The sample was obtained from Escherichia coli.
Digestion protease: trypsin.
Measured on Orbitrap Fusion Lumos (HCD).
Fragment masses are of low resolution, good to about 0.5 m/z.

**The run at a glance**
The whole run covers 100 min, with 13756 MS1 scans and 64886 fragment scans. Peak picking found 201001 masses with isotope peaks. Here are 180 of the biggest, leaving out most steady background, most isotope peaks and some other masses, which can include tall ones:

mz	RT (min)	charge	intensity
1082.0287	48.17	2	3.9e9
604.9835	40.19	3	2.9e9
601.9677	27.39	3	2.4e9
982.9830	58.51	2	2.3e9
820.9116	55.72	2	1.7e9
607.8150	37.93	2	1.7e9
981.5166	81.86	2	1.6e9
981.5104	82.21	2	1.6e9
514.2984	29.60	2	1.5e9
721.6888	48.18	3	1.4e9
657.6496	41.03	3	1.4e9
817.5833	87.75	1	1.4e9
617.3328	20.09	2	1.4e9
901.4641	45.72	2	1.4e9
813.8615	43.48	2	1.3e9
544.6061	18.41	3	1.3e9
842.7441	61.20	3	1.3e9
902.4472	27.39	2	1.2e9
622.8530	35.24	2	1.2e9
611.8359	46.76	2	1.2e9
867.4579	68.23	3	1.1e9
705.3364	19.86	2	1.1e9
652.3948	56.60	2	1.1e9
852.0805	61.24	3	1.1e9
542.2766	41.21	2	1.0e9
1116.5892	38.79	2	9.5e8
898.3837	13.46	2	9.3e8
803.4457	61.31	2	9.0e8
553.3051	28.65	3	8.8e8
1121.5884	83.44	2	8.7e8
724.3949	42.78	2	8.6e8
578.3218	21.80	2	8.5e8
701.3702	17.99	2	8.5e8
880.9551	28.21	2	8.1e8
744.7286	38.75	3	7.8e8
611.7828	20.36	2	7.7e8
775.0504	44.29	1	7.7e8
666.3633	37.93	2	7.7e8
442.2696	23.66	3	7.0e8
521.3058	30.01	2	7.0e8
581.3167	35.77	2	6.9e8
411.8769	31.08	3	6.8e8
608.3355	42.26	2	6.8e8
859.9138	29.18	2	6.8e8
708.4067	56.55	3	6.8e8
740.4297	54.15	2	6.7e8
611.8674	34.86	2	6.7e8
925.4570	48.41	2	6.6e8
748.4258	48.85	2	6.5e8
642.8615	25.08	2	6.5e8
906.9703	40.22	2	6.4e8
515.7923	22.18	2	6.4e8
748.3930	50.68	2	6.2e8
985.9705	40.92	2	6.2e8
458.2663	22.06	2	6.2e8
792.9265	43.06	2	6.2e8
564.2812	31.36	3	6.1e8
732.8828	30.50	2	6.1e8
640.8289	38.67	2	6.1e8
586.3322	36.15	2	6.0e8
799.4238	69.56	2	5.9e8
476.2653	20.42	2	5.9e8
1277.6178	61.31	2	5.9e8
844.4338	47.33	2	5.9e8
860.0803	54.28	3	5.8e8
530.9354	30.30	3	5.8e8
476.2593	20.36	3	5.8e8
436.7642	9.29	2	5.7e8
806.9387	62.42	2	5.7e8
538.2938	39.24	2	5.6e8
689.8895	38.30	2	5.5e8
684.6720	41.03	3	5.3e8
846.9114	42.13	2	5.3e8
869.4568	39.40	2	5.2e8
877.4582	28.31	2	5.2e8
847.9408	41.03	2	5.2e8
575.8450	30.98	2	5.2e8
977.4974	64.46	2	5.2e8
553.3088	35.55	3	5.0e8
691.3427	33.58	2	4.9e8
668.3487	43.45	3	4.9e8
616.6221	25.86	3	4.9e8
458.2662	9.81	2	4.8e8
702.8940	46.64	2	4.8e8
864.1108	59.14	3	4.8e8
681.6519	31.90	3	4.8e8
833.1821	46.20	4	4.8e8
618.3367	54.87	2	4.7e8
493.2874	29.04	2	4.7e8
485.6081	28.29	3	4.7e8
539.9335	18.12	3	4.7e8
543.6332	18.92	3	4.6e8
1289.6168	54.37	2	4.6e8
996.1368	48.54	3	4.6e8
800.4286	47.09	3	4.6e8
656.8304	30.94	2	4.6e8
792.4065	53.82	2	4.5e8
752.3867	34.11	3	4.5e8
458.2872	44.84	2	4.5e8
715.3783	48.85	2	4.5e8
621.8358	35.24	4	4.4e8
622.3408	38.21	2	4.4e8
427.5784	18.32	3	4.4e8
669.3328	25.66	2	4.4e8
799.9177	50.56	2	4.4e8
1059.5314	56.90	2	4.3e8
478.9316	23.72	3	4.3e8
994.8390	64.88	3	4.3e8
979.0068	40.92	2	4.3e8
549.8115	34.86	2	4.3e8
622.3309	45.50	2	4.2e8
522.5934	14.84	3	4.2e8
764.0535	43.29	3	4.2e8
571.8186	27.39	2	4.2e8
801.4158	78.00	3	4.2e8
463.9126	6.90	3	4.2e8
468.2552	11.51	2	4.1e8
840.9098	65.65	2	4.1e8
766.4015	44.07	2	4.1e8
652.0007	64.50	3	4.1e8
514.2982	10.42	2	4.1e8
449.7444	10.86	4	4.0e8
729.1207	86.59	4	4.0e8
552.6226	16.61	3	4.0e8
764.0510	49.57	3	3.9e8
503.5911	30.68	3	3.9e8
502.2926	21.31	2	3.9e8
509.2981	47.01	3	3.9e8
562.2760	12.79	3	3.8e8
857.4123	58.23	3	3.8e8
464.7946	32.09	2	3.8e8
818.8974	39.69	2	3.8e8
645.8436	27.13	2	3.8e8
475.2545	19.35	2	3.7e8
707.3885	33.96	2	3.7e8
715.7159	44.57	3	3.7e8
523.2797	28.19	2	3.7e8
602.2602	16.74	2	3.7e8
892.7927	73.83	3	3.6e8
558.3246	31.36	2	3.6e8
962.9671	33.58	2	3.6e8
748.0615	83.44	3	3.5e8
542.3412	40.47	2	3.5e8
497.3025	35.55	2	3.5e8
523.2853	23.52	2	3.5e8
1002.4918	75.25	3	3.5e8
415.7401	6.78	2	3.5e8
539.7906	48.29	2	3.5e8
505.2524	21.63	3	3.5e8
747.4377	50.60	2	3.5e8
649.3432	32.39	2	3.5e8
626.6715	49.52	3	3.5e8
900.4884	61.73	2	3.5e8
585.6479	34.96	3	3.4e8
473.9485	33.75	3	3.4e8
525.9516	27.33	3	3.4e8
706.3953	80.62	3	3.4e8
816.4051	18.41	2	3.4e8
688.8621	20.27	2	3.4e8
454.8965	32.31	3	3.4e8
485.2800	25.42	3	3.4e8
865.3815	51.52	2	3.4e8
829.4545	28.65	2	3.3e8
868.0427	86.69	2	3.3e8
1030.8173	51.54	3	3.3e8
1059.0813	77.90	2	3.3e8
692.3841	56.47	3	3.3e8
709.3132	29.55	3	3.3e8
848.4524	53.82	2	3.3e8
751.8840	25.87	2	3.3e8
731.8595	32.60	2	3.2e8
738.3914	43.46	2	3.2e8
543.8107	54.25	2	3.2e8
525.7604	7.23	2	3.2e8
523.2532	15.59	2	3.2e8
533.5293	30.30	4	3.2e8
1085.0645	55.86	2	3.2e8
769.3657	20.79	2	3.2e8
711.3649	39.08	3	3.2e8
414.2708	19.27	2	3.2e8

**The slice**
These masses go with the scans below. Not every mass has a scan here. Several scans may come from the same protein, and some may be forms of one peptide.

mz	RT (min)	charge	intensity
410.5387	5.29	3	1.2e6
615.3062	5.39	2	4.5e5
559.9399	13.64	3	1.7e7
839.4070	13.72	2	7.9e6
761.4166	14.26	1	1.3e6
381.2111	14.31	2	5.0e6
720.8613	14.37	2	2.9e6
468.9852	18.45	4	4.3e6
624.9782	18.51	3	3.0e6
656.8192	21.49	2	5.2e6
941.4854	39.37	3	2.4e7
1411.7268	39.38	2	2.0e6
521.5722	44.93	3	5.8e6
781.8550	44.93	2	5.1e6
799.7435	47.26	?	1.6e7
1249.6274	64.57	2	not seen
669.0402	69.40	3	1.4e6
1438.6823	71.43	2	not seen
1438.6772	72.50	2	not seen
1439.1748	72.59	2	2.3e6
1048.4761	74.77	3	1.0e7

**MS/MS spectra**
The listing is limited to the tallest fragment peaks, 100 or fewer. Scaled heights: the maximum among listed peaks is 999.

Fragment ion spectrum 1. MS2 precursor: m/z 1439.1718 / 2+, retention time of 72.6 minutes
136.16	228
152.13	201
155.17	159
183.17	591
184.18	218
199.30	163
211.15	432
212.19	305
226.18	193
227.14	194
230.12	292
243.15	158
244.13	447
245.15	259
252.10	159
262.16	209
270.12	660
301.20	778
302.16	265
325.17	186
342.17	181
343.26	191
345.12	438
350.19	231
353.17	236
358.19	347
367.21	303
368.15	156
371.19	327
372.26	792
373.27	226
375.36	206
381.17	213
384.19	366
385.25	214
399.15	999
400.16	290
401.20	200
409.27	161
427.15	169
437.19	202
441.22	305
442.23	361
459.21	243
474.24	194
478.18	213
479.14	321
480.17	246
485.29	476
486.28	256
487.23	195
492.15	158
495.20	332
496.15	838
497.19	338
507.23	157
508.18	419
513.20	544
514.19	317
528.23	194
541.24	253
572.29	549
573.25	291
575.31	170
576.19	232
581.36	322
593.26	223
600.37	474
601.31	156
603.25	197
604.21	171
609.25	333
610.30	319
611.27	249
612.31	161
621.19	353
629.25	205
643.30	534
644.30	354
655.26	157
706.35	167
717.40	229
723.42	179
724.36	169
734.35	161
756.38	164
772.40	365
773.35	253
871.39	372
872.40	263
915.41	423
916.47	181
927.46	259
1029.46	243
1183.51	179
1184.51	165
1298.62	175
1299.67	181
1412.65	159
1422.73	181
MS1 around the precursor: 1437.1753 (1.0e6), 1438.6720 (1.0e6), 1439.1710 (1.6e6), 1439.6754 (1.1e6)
Likeliest peptide: N(+0.98)PGDEPIFTSTLELDM(+15.99)NDVEASLAGPK [weak, 45%] / NPGDEPIFTSTLELDM(+15.99)N(+0.98)DVEASLAGPK [very weak, 30%] / NPGDEPIFTSTLELDM(+15.99)NDVEASLAGPK isolated at M+1 [very weak, 10%]
Protein: Aconitate hydratase A (acnA, P25516)
Fragment annotation (top candidate): y2-H2O at 226.18 | y2-NH3 at 227.14 | y2 at 244.13 | b3-H2O at 252.10 | b3 at 270.12 | y3 at 301.20 | y4 at 372.26 | y4 iso1 at 373.27 | y5 at 485.29 | b5-H2O at 496.15 | b5-H2O iso1 at 497.19 | y6 at 572.29 | b6-H2O at 593.26 | y7 at 643.30 | b7-H2O at 706.35 | y8 at 772.40 | b8 or y9 at 871.39

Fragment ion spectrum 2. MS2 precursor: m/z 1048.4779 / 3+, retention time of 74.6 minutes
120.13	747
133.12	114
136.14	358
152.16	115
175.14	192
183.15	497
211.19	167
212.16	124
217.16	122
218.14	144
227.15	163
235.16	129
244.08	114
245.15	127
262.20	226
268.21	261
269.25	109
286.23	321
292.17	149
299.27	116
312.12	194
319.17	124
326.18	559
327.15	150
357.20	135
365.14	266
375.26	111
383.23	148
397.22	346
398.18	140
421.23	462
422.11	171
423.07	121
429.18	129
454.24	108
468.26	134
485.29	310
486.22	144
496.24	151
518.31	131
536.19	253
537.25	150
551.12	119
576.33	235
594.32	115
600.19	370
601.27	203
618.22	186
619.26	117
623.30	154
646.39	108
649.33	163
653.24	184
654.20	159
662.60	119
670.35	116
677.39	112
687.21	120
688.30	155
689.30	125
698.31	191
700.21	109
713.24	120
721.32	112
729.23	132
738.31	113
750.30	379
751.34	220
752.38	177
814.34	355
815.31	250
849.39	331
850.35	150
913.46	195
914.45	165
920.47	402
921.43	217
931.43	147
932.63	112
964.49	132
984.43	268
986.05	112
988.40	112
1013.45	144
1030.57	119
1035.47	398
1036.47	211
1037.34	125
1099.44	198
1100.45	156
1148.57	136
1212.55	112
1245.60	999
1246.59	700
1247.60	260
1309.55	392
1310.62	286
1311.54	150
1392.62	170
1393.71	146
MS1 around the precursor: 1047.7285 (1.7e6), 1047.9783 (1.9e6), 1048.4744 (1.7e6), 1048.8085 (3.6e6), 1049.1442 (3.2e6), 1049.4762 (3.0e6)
Likeliest peptide: ATIANM(+15.99)SPEYGATC(+57.02)GFFPIDAVTLDYM(+15.99)R [very strong, 99%]
Protein: Aconitate hydratase A (acnA, P25516)
Fragment annotation: imm. F at 120.13 | imm. Y at 136.14 | y1 at 175.14 | b3 at 286.23 | b4 at 357.20 | b5-NH3 at 454.24 | y3 at 485.29 | y4 at 600.19 | b6 at 618.22 | b7-NH3 at 688.30 | y5 at 713.24 | y6 at 814.34 | y7 at 913.46 | b9 at 931.43 | b9 iso1 at 932.63 | y8 at 984.43 | y9 at 1099.44 | y9 iso1 at 1100.45 | y10 at 1212.55 | y11 at 1309.55 | y11 iso1 at 1310.62

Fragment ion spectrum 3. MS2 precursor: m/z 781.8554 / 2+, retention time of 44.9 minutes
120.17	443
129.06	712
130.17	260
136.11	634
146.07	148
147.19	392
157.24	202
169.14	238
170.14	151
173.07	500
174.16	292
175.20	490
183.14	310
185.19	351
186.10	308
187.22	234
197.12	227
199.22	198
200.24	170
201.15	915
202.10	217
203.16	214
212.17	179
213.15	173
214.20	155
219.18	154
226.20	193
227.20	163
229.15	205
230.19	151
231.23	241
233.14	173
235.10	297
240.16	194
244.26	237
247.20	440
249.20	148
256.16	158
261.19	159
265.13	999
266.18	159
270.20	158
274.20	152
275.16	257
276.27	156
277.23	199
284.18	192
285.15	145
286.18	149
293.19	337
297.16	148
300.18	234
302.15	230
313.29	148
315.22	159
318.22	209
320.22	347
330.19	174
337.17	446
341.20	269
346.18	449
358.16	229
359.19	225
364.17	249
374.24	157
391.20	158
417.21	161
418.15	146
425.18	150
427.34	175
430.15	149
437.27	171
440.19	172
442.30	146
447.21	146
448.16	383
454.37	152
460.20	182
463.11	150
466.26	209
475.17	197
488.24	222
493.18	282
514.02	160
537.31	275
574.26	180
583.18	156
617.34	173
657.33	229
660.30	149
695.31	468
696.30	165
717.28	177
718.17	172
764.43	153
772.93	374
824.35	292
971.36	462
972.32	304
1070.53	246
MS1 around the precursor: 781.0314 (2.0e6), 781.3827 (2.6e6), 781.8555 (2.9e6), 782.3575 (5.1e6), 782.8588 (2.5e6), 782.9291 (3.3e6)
Likeliest peptide: EYAEVFEGTAEW(+3.99)K [strong, 90%]
Protein: Aconitate hydratase A (acnA, P25516)
Fragment annotation: imm. F at 120.17 | y1-H2O at 129.06 | imm. Y at 136.11 | y1 at 147.19 | a2 at 265.13 | b2-H2O at 275.16 | b2 at 293.19 | y2 at 337.17 | b3-H2O at 346.18 | b3 at 364.17 | y3 at 466.26 | b4-H2O at 475.17 | b4 at 493.18 | y4 at 537.31 | b5-H2O at 574.26 | y6 at 695.31 | y6 iso1 at 696.30 | y12 2+ at 717.28 | p-H2O 2+ at 772.93 | y7 at 824.35 | y8 at 971.36 | y8 iso1 at 972.32 | y9 at 1070.53

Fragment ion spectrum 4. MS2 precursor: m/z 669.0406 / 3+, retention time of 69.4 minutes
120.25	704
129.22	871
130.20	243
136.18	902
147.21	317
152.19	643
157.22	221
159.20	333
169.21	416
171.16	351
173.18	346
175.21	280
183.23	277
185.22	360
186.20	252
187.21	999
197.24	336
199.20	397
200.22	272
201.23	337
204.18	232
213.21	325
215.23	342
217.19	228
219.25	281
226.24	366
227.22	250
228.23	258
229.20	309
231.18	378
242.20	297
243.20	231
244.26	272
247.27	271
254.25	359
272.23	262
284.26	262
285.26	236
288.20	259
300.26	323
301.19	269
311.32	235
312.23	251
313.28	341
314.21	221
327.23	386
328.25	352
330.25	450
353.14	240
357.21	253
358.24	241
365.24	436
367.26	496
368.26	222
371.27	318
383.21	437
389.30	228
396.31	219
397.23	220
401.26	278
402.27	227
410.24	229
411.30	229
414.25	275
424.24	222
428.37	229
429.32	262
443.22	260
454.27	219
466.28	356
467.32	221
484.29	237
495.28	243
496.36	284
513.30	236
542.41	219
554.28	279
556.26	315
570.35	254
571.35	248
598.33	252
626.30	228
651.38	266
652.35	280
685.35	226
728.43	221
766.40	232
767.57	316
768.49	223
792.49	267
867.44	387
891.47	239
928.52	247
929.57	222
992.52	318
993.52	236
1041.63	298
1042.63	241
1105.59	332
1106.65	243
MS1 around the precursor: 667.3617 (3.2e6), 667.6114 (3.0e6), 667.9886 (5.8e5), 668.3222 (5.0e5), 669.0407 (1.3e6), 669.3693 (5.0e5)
Likeliest peptide: EGITATDLVLTVTQM(+15.99)LRK [very strong, 99%]
Protein: Aconitate hydratase A (acnA, P25516)
Fragment annotation: y1 at 147.21 | a2 at 159.20 | b2 at 187.21 | a3 at 272.23 | b3 at 300.26 | b4 at 401.26 | b5-H2O at 454.27 | y13 2+ at 767.57 | y6 at 792.49 | y7 at 891.47 | y8 at 992.52 | y8 iso1 at 993.52 | y9 at 1105.59 | y9 iso1 at 1106.65

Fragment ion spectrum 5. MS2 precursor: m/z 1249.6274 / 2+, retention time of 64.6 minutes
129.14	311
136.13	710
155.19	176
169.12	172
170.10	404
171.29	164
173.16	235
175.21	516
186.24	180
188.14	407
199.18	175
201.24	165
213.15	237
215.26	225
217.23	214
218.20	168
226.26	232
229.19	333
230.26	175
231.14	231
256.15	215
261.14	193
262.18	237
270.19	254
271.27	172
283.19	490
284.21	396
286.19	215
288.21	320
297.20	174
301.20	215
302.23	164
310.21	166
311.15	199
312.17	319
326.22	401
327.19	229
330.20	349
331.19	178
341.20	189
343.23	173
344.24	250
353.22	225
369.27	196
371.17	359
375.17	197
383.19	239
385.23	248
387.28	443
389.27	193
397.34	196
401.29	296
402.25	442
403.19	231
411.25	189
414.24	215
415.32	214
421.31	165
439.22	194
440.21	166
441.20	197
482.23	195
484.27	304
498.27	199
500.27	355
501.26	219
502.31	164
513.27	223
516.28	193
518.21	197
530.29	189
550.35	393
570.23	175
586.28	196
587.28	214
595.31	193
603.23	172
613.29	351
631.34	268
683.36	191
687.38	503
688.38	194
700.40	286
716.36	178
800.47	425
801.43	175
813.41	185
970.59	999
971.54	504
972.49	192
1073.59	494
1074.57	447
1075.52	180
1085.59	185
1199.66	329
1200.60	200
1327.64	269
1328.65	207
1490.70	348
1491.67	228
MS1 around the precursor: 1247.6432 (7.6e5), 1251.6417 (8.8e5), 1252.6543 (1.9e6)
Likeliest peptide: IDTATELTYYQNDGILHYVIR [very strong, 99%]
Protein: Aconitate hydratase A (acnA, P25516)
Fragment annotation: imm. Y at 136.13 | y1 at 175.21 | b2 at 229.19 | y2-H2O at 270.19 | y2 at 288.21 | b3-H2O at 312.17 | b3 at 330.20 | y3-H2O at 369.27 | b4-H2O at 383.19 | y3 at 387.28 | b4 at 401.29 | b5-H2O at 484.27 | b5 at 502.31 | y4 at 550.35 | a6 at 603.23 | b6-H2O at 613.29 | b6 at 631.34 | y5 at 687.38 | y5 iso1 at 688.38 | a7 at 716.36 | y6 at 800.47 | y6 iso1 at 801.43 | y8 at 970.59 | y8 iso1 at 971.54 | y9 at 1085.59 | y10 at 1199.66 | y10 iso1 at 1200.60 | y11 at 1327.64 | y11 iso1 at 1328.65 | y12 at 1490.70 | y12 iso1 at 1491.67

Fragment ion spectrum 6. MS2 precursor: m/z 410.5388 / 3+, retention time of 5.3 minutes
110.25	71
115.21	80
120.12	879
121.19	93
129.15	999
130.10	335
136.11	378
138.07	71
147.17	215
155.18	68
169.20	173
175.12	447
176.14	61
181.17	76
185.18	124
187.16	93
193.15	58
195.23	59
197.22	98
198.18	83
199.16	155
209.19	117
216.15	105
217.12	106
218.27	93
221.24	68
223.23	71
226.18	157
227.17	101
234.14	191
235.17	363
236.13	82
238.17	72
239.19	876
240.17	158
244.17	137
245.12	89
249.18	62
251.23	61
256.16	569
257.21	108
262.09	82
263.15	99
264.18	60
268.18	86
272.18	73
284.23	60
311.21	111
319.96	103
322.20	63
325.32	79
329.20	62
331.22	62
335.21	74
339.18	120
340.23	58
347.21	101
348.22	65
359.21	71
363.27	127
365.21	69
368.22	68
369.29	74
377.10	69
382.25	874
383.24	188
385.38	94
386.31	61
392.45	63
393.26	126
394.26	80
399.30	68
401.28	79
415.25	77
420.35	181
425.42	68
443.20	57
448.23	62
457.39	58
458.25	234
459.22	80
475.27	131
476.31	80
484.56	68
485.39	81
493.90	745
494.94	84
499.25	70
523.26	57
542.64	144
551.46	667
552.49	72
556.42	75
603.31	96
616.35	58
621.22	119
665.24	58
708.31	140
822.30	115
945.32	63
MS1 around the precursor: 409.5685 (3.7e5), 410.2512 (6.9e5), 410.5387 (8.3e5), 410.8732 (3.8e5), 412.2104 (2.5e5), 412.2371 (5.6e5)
Likeliest peptide: KDFNSYGSRR [very strong, 99%]
Protein: Aconitate hydratase A (acnA, P25516)
Fragment annotation: imm. F at 120.12 | imm. Y at 136.11 | y1 at 175.12 | a2 at 216.15 | b2-H2O at 226.18 | b2 at 244.17 | y5 2+ at 319.96 | y2 at 331.22 | y6 2+ or a3 at 363.27 | y7 2+ at 420.35 | y4-NH3 at 458.25 | y4-NH3 iso1 at 459.22 | y4 at 475.27 | y8 2+ at 493.90 | y9 2+ at 551.46

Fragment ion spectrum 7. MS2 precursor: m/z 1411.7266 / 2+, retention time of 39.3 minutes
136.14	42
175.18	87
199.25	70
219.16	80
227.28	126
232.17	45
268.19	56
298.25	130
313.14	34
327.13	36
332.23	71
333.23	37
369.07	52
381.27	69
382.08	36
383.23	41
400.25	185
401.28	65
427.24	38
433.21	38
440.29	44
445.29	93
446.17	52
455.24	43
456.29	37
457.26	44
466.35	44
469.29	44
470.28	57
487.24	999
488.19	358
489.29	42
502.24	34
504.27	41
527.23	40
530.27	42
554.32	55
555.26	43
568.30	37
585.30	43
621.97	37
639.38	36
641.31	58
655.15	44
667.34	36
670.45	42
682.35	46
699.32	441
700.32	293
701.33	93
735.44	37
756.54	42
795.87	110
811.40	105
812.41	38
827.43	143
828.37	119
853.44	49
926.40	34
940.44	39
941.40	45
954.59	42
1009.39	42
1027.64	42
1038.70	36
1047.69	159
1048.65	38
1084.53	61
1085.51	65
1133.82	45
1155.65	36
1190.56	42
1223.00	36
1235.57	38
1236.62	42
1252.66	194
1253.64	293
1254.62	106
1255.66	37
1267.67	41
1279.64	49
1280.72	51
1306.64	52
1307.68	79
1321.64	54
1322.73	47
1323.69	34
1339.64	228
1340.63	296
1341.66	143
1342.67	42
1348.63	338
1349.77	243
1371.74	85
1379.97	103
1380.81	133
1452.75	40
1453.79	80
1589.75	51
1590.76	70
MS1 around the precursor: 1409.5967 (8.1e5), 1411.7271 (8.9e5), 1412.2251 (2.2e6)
Likeliest peptide: ILAM(+15.99)LGDSVTTDHISPAGSIKPDSPAGR [very strong, 98%]
Protein: Aconitate hydratase A (acnA, P25516)
Fragment annotation: y1 at 175.18 | a2 at 199.25 | b2 at 227.28 | y2 at 232.17 | b3 at 298.25 | y4-NH3 at 383.23 | y4 at 400.25 | y4 iso1 at 401.28 | b4-H2O at 427.24 | b4 at 445.29 | y5-H2O at 469.29 | y5-NH3 at 470.28 | y5 at 487.24 | y5 iso1 at 488.19 | a5 at 530.27 | y6-NH3 at 585.30 | y14 2+ at 670.45 | y7-NH3 at 682.35 | y7 at 699.32 | y16 2+ at 795.87 | y8 at 827.43 | y9 at 940.44 | y10 at 1027.64 | y11 at 1084.53 | y12 at 1155.65 | y13-NH3 at 1235.57 | y13 at 1252.66 | y14-H2O at 1321.64 | y14 at 1339.64 | y15 at 1452.75 | y16 at 1589.75

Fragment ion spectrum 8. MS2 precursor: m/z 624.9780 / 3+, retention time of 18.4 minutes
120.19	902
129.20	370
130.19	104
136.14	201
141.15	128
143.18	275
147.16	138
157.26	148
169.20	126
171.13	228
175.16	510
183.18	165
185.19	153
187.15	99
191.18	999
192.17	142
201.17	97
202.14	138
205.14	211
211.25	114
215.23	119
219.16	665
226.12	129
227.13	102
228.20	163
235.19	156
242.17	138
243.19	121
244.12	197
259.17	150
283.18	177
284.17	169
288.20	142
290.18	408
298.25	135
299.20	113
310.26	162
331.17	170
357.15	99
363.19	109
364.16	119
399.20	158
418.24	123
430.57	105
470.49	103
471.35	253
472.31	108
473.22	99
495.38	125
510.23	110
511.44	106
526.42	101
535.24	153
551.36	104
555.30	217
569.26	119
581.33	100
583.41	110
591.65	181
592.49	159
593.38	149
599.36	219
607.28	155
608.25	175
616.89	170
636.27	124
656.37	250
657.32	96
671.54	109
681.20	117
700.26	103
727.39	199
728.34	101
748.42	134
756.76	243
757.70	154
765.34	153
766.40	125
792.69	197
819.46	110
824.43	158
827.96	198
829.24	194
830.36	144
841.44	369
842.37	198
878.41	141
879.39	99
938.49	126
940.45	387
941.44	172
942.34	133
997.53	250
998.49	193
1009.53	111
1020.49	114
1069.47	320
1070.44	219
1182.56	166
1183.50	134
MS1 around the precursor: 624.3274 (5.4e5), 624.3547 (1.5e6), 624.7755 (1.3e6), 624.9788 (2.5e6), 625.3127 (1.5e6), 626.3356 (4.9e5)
Likeliest peptide: AFAASNELEVNATHKDR [very strong, 99%]
Protein: Aconitate hydratase A (acnA, P25516)
Fragment annotation: imm. F at 120.19 | y1 at 175.16 | a2 at 191.18 | b2 at 219.16 | y2 or b3 at 290.18 | y3 at 418.24 | y9 2+ at 535.24 | y4 at 555.30 | y5 at 656.37 | y5 iso1 at 657.32 | y6 at 727.39 | y14 2+ or b15 2+ at 792.69 | y7-NH3 at 824.43 | y15 2+ at 827.96 | y7 at 841.44 | y7 iso1 at 842.37 | y8 at 940.45 | y8 iso1 at 941.44 | y9 at 1069.47 | y9 iso1 at 1070.44 | y10 at 1182.56 | y10 iso1 at 1183.50

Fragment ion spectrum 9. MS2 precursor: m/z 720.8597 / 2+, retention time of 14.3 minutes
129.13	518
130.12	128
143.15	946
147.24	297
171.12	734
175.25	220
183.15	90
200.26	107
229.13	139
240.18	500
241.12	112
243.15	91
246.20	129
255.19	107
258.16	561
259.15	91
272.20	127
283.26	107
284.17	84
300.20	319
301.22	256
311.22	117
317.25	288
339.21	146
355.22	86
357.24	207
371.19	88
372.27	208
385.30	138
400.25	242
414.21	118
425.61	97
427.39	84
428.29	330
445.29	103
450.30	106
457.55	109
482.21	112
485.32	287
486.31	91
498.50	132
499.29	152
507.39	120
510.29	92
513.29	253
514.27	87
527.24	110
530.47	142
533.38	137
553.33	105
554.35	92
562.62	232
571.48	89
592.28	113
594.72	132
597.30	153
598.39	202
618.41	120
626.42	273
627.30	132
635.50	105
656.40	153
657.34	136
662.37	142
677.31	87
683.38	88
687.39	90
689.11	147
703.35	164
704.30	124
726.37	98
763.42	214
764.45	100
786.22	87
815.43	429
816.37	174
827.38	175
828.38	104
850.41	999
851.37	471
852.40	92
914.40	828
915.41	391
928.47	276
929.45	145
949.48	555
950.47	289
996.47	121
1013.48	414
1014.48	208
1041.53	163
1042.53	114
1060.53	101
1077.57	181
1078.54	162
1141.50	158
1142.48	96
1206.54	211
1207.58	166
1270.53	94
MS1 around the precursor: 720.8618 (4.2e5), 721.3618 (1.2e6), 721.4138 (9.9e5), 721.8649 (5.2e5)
Likeliest peptide: AVEQVSTEM(+15.99)FRK [very strong, 99%]
Protein: Aconitate hydratase A (acnA, P25516)
Fragment annotation: y1-H2O at 129.13 | a2 at 143.15 | y1 at 147.24 | b2 at 171.12 | a3 at 272.20 | b3 at 300.20 | a4 at 400.25 | b4 at 428.29 | y3 at 450.30 | a5 at 499.29 | y8 2+ at 507.39 | b5-NH3 at 510.29 | b5 at 527.24 | y9 2+ at 571.48 | y4 at 597.30 | y5 at 726.37 | y6 or b8-NH3 at 827.38 | y7 at 914.40 | y7 iso1 at 915.41 | y8 at 1013.48 | y8 iso1 at 1014.48 | y9 at 1141.50 | y9 iso1 at 1142.48 | y10 at 1270.53

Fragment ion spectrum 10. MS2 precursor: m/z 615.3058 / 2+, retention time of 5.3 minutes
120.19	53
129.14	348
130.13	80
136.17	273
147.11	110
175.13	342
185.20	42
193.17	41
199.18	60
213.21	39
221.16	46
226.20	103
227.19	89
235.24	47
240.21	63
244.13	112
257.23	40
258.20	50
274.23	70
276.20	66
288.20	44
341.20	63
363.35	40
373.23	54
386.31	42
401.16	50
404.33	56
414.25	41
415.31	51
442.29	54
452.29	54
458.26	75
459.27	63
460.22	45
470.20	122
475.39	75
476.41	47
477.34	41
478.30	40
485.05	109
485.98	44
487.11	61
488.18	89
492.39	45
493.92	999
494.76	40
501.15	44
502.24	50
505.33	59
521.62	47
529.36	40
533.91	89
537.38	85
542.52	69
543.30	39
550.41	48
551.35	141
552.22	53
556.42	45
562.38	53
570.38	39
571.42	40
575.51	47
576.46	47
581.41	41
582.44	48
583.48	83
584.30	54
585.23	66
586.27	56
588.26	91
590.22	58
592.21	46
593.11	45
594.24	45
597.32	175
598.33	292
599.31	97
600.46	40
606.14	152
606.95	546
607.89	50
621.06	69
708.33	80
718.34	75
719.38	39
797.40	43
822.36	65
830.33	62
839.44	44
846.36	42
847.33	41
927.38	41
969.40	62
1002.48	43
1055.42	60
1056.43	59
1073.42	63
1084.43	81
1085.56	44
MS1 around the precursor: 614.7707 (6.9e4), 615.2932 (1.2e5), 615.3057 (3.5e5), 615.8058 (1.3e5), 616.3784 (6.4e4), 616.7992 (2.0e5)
Same neutral mass as scan 6, in a different charge state and at about the same time. Shared peaks include scan 6's b2, y1, y4, y8 2+ and y9 2+.
Likeliest peptide: KDFNSYGSRR [very strong, 99%]
Protein: Aconitate hydratase A (acnA, P25516)
Fragment annotation: imm. F at 120.19 | imm. Y at 136.17 | y1 at 175.13 | b2-H2O at 226.20 | b2 at 244.13 | b3-H2O at 373.23 | y4-NH3 at 458.26 | y4 at 475.39 | b4-NH3 at 488.18 | y8 2+ at 493.92 | b4 at 505.33 | y9 2+ at 551.35 | b5 at 592.21 | p-H2O 2+ at 606.14 | y6-NH3 at 708.33 | y7-NH3 at 822.36 | y7 at 839.44 | b9 at 1055.42 | y9-NH3 at 1084.43 | y9-NH3 iso1 at 1085.56

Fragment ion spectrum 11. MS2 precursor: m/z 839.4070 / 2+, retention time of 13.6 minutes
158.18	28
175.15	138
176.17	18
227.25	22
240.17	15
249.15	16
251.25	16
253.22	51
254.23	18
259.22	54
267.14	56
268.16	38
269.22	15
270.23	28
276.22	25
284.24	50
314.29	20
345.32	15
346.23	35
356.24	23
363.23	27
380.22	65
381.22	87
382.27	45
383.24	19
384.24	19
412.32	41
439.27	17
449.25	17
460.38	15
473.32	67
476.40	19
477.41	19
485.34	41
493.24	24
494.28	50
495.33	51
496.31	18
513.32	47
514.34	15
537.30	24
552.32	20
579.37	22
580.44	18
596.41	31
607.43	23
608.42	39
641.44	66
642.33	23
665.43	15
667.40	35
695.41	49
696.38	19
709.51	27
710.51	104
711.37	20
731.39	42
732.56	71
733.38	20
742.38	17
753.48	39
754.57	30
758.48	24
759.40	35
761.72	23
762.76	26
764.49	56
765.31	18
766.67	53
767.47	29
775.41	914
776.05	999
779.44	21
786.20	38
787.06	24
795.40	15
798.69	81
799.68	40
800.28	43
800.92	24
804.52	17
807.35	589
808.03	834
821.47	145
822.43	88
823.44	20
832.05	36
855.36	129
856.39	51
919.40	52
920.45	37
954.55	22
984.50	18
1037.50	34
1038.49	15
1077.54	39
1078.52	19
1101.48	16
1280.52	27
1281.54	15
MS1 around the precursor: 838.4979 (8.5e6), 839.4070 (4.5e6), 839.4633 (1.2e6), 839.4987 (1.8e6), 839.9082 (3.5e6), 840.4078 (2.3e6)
Likeliest peptide: IRNEM(+15.99)VPGVEGGM(+15.99)TR [strong, 90%]
Protein: Aconitate hydratase A (acnA, P25516)
Fragment annotation: y1-NH3 at 158.18 | y1 at 175.15 | b2-NH3 at 253.22 | y2-NH3 at 259.22 | b2 at 270.23 | y2 at 276.22 | a3 at 356.24 | a4 at 485.34 | b4-H2O at 495.33 | b4 at 513.32 | b4 iso1 at 514.34 | y5 at 537.30 | a6 at 731.39 | b6 at 759.40 | y9 at 919.40 | y9 iso1 at 920.45

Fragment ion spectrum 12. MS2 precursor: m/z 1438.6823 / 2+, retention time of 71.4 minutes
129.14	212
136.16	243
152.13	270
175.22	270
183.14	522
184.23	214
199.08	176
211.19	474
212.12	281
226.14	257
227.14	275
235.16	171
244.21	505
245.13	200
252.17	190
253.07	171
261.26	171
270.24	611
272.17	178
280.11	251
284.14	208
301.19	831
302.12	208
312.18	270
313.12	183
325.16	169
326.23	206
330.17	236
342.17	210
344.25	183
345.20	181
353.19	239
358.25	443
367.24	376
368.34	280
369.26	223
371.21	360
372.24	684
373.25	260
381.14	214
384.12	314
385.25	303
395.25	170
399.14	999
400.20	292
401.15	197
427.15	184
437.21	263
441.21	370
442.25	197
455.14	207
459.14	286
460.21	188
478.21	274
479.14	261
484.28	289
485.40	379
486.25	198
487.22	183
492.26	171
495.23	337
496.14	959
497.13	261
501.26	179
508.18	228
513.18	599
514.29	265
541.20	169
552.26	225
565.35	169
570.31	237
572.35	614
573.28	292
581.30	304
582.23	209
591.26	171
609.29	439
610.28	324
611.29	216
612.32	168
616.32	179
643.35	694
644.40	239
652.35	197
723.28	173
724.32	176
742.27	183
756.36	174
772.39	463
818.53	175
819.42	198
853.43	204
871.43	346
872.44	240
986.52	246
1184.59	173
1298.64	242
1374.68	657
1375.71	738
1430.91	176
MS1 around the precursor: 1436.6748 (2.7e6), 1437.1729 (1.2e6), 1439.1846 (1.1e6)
Likeliest peptide: NPGDEPIFTSTLELDM(+15.99)NDVEASLAGPK [very strong, 99%]
Protein: Aconitate hydratase A (acnA, P25516)
Fragment annotation: y1-H2O at 129.14 | b2 at 212.12 | y2-H2O at 226.14 | y2-NH3 at 227.14 | y2 at 244.21 | b3-NH3 at 252.17 | y3-NH3 at 284.14 | y3 at 301.19 | y4 at 372.24 | b4 at 384.12 | y5 at 485.40 | b5-H2O at 495.23 | b5-NH3 at 496.14 | b5-NH3 iso1 at 497.13 | b5 at 513.18 | b5 iso1 at 514.29 | y6 at 572.35 | y6 iso1 at 573.28 | y7 at 643.35 | y7 iso1 at 644.40 | b7 at 723.28 | y8 at 772.39 | b8-NH3 or y9-H2O at 853.43 | y9 at 871.43 | y9 iso1 at 872.44 | y10 at 986.52

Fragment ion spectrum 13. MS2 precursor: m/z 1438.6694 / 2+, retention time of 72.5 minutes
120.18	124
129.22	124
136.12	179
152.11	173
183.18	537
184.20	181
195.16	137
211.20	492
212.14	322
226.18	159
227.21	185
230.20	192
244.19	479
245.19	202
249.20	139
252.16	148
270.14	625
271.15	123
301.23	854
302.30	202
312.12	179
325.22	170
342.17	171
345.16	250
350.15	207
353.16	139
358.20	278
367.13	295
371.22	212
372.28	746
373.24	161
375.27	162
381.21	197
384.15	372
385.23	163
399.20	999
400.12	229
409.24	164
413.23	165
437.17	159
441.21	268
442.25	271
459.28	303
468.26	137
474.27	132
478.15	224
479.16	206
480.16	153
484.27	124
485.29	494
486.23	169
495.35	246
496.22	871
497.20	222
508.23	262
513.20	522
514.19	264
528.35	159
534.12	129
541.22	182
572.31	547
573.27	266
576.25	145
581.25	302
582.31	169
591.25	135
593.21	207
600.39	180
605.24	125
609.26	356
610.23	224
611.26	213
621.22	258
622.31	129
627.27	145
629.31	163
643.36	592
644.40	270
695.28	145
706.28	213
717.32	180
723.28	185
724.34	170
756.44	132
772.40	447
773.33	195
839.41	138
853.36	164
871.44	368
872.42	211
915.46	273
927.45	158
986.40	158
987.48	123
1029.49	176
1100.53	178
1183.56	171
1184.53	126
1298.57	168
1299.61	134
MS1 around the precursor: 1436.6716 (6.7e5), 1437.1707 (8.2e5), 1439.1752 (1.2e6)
Same precursor as scan 12. Shared peaks include that scan's y3, y4, y5, y6, y7, y8, y9 and y10.
Likeliest peptide: NPGDEPIFTSTLELDM(+15.99)NDVEASLAGPK [strong, 90%]
Protein: Aconitate hydratase A (acnA, P25516)
Fragment annotation: imm. F at 120.18 | b2-NH3 at 195.16 | y2-H2O at 226.18 | y2 at 244.19 | b3-NH3 at 252.16 | y3 at 301.23 | b4-NH3 at 367.13 | y4 at 372.28 | y4 iso1 at 373.24 | b4 at 384.15 | y5-NH3 at 468.26 | y5 at 485.29 | y5 iso1 at 486.23 | b5-NH3 at 496.22 | b5-NH3 iso1 at 497.20 | b5 at 513.20 | y6 at 572.31 | y6 iso1 at 573.27 | b6-NH3 at 593.21 | b6 at 610.23 | y7 at 643.36 | y7 iso1 at 644.40 | a7 at 695.28 | b7-NH3 at 706.28 | b7 at 723.28 | y8 at 772.40 | y8 iso1 at 773.33 | b8-NH3 at 853.36 | y9 at 871.44 | y9 iso1 at 872.42 | y10 at 986.40 | y10 iso1 at 987.48 | y11 at 1100.53

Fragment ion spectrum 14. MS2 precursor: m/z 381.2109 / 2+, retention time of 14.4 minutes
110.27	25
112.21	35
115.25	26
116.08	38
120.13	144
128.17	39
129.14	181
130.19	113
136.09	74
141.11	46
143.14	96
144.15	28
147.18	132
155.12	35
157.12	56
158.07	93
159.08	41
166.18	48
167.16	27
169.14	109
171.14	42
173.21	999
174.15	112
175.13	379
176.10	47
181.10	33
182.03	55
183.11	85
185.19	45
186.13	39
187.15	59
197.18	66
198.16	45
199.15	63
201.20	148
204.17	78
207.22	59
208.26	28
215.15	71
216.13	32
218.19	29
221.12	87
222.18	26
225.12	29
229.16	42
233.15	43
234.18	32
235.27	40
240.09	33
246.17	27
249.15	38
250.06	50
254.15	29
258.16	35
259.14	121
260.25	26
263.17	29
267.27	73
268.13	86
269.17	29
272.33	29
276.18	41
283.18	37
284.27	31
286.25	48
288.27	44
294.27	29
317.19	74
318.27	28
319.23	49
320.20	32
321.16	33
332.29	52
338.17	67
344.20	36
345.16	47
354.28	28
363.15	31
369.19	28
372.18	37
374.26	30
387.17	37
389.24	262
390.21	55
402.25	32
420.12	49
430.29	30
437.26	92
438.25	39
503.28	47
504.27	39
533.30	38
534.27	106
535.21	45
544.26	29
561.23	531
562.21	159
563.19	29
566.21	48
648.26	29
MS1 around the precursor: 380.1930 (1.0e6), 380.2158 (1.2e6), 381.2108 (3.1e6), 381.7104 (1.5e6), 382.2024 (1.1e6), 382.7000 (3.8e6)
Likeliest peptide: SLGDITR [strong, 90%]
Protein: Aconitate hydratase A (acnA, P25516)
Fragment annotation: y1-NH3 at 158.07 | a2 at 173.21 | y1 at 175.13 | b2-H2O at 183.11 | b2 at 201.20 | b3-H2O at 240.09 | y2-NH3 at 259.14 | y2 at 276.18 | y3 at 389.24 | y3 iso1 at 390.21 | y5 at 561.23 | y5 iso1 at 562.21

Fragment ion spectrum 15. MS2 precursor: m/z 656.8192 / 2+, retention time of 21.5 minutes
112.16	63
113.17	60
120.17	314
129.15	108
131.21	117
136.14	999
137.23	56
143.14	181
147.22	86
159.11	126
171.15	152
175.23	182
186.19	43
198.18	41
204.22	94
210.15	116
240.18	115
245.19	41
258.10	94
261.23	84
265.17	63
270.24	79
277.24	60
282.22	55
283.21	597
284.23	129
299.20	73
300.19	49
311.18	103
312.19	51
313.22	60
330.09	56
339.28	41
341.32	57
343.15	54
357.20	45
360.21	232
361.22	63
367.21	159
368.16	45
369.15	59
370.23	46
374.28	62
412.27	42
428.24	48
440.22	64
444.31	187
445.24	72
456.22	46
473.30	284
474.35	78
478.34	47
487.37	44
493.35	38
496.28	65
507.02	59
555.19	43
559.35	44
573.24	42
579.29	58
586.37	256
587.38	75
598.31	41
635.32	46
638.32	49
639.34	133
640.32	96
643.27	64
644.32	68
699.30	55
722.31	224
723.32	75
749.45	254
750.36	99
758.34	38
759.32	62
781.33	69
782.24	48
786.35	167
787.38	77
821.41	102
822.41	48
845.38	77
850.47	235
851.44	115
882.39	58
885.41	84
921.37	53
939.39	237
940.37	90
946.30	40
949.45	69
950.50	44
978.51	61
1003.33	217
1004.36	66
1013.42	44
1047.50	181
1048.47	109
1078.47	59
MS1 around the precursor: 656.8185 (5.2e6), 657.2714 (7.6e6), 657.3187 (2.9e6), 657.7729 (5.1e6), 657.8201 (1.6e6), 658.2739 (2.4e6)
Against scan 9, the neutral mass is about 128.08 Da lighter. The peaks in common include scan 9's b2 and b4. Moved by the same mass: that scan's y5 to 598.31 (y4 here), y7 to 786.35 (y6 here), y8 to 885.41 (y7 here), y9 to 1013.42 (y8 here).
Likeliest peptide: AVEQVSTEM(+15.99)FR [moderate, 65%]
Protein: Aconitate hydratase A (acnA, P25516), if the peptide is right
Fragment annotation: imm. F at 120.17 | a2 at 143.14 | b2 at 171.15 | y1 at 175.23 | b3-H2O at 282.22 | b4 at 428.24 | a6 at 586.37 | y4 at 598.31 | y5 at 699.30 | y6 at 786.35 | y6 iso1 at 787.38 | y7 at 885.41 | y8 at 1013.42

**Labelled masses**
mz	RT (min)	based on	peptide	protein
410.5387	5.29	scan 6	KDFNSYGSRR	acnA
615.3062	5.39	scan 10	KDFNSYGSRR	acnA
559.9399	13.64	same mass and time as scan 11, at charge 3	IRNEM(+15.99)VPGVEGGM(+15.99)TR	acnA
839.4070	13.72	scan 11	IRNEM(+15.99)VPGVEGGM(+15.99)TR	acnA
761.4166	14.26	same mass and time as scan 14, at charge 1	SLGDITR	acnA
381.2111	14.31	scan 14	SLGDITR	acnA
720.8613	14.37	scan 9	AVEQVSTEM(+15.99)FRK	acnA
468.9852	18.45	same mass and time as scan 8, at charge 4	AFAASNELEVNATHKDR	acnA
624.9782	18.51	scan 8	AFAASNELEVNATHKDR	acnA
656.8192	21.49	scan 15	AVEQVSTEM(+15.99)FR (uncertain)	acnA, if the peptide is right
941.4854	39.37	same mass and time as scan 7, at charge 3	ILAM(+15.99)LGDSVTTDHISPAGSIKPDSPAGR	acnA
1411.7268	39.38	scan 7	ILAM(+15.99)LGDSVTTDHISPAGSIKPDSPAGR	acnA
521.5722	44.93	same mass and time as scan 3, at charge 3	EYAEVFEGTAEW(+3.99)K	acnA
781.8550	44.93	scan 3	EYAEVFEGTAEW(+3.99)K	acnA
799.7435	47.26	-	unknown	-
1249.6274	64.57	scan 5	IDTATELTYYQNDGILHYVIR	acnA
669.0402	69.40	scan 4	EGITATDLVLTVTQM(+15.99)LRK	acnA
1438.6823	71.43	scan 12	NPGDEPIFTSTLELDM(+15.99)NDVEASLAGPK	acnA
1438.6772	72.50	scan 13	NPGDEPIFTSTLELDM(+15.99)NDVEASLAGPK	acnA
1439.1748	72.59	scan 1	N(+0.98)PGDEPIFTSTLELDM(+15.99)NDVEASLAGPK (modification uncertain)	acnA
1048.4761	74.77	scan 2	ATIANM(+15.99)SPEYGATC(+57.02)GFFPIDAVTLDYM(+15.99)R	acnA

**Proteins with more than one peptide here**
- Scans 1, 2, 3, 4, 5, 6, 7, 8, 9, 10, 11, 12, 13 and 14: 11 peptides of Aconitate hydratase A (acnA, P25516). These scans cover residues 31-37, 260-277, 301-328, 352-378, 392-408, 597-621, 664-691, 701-710, 726-740 and 867-887 of its 891 residues. Scan 15 may belong here too.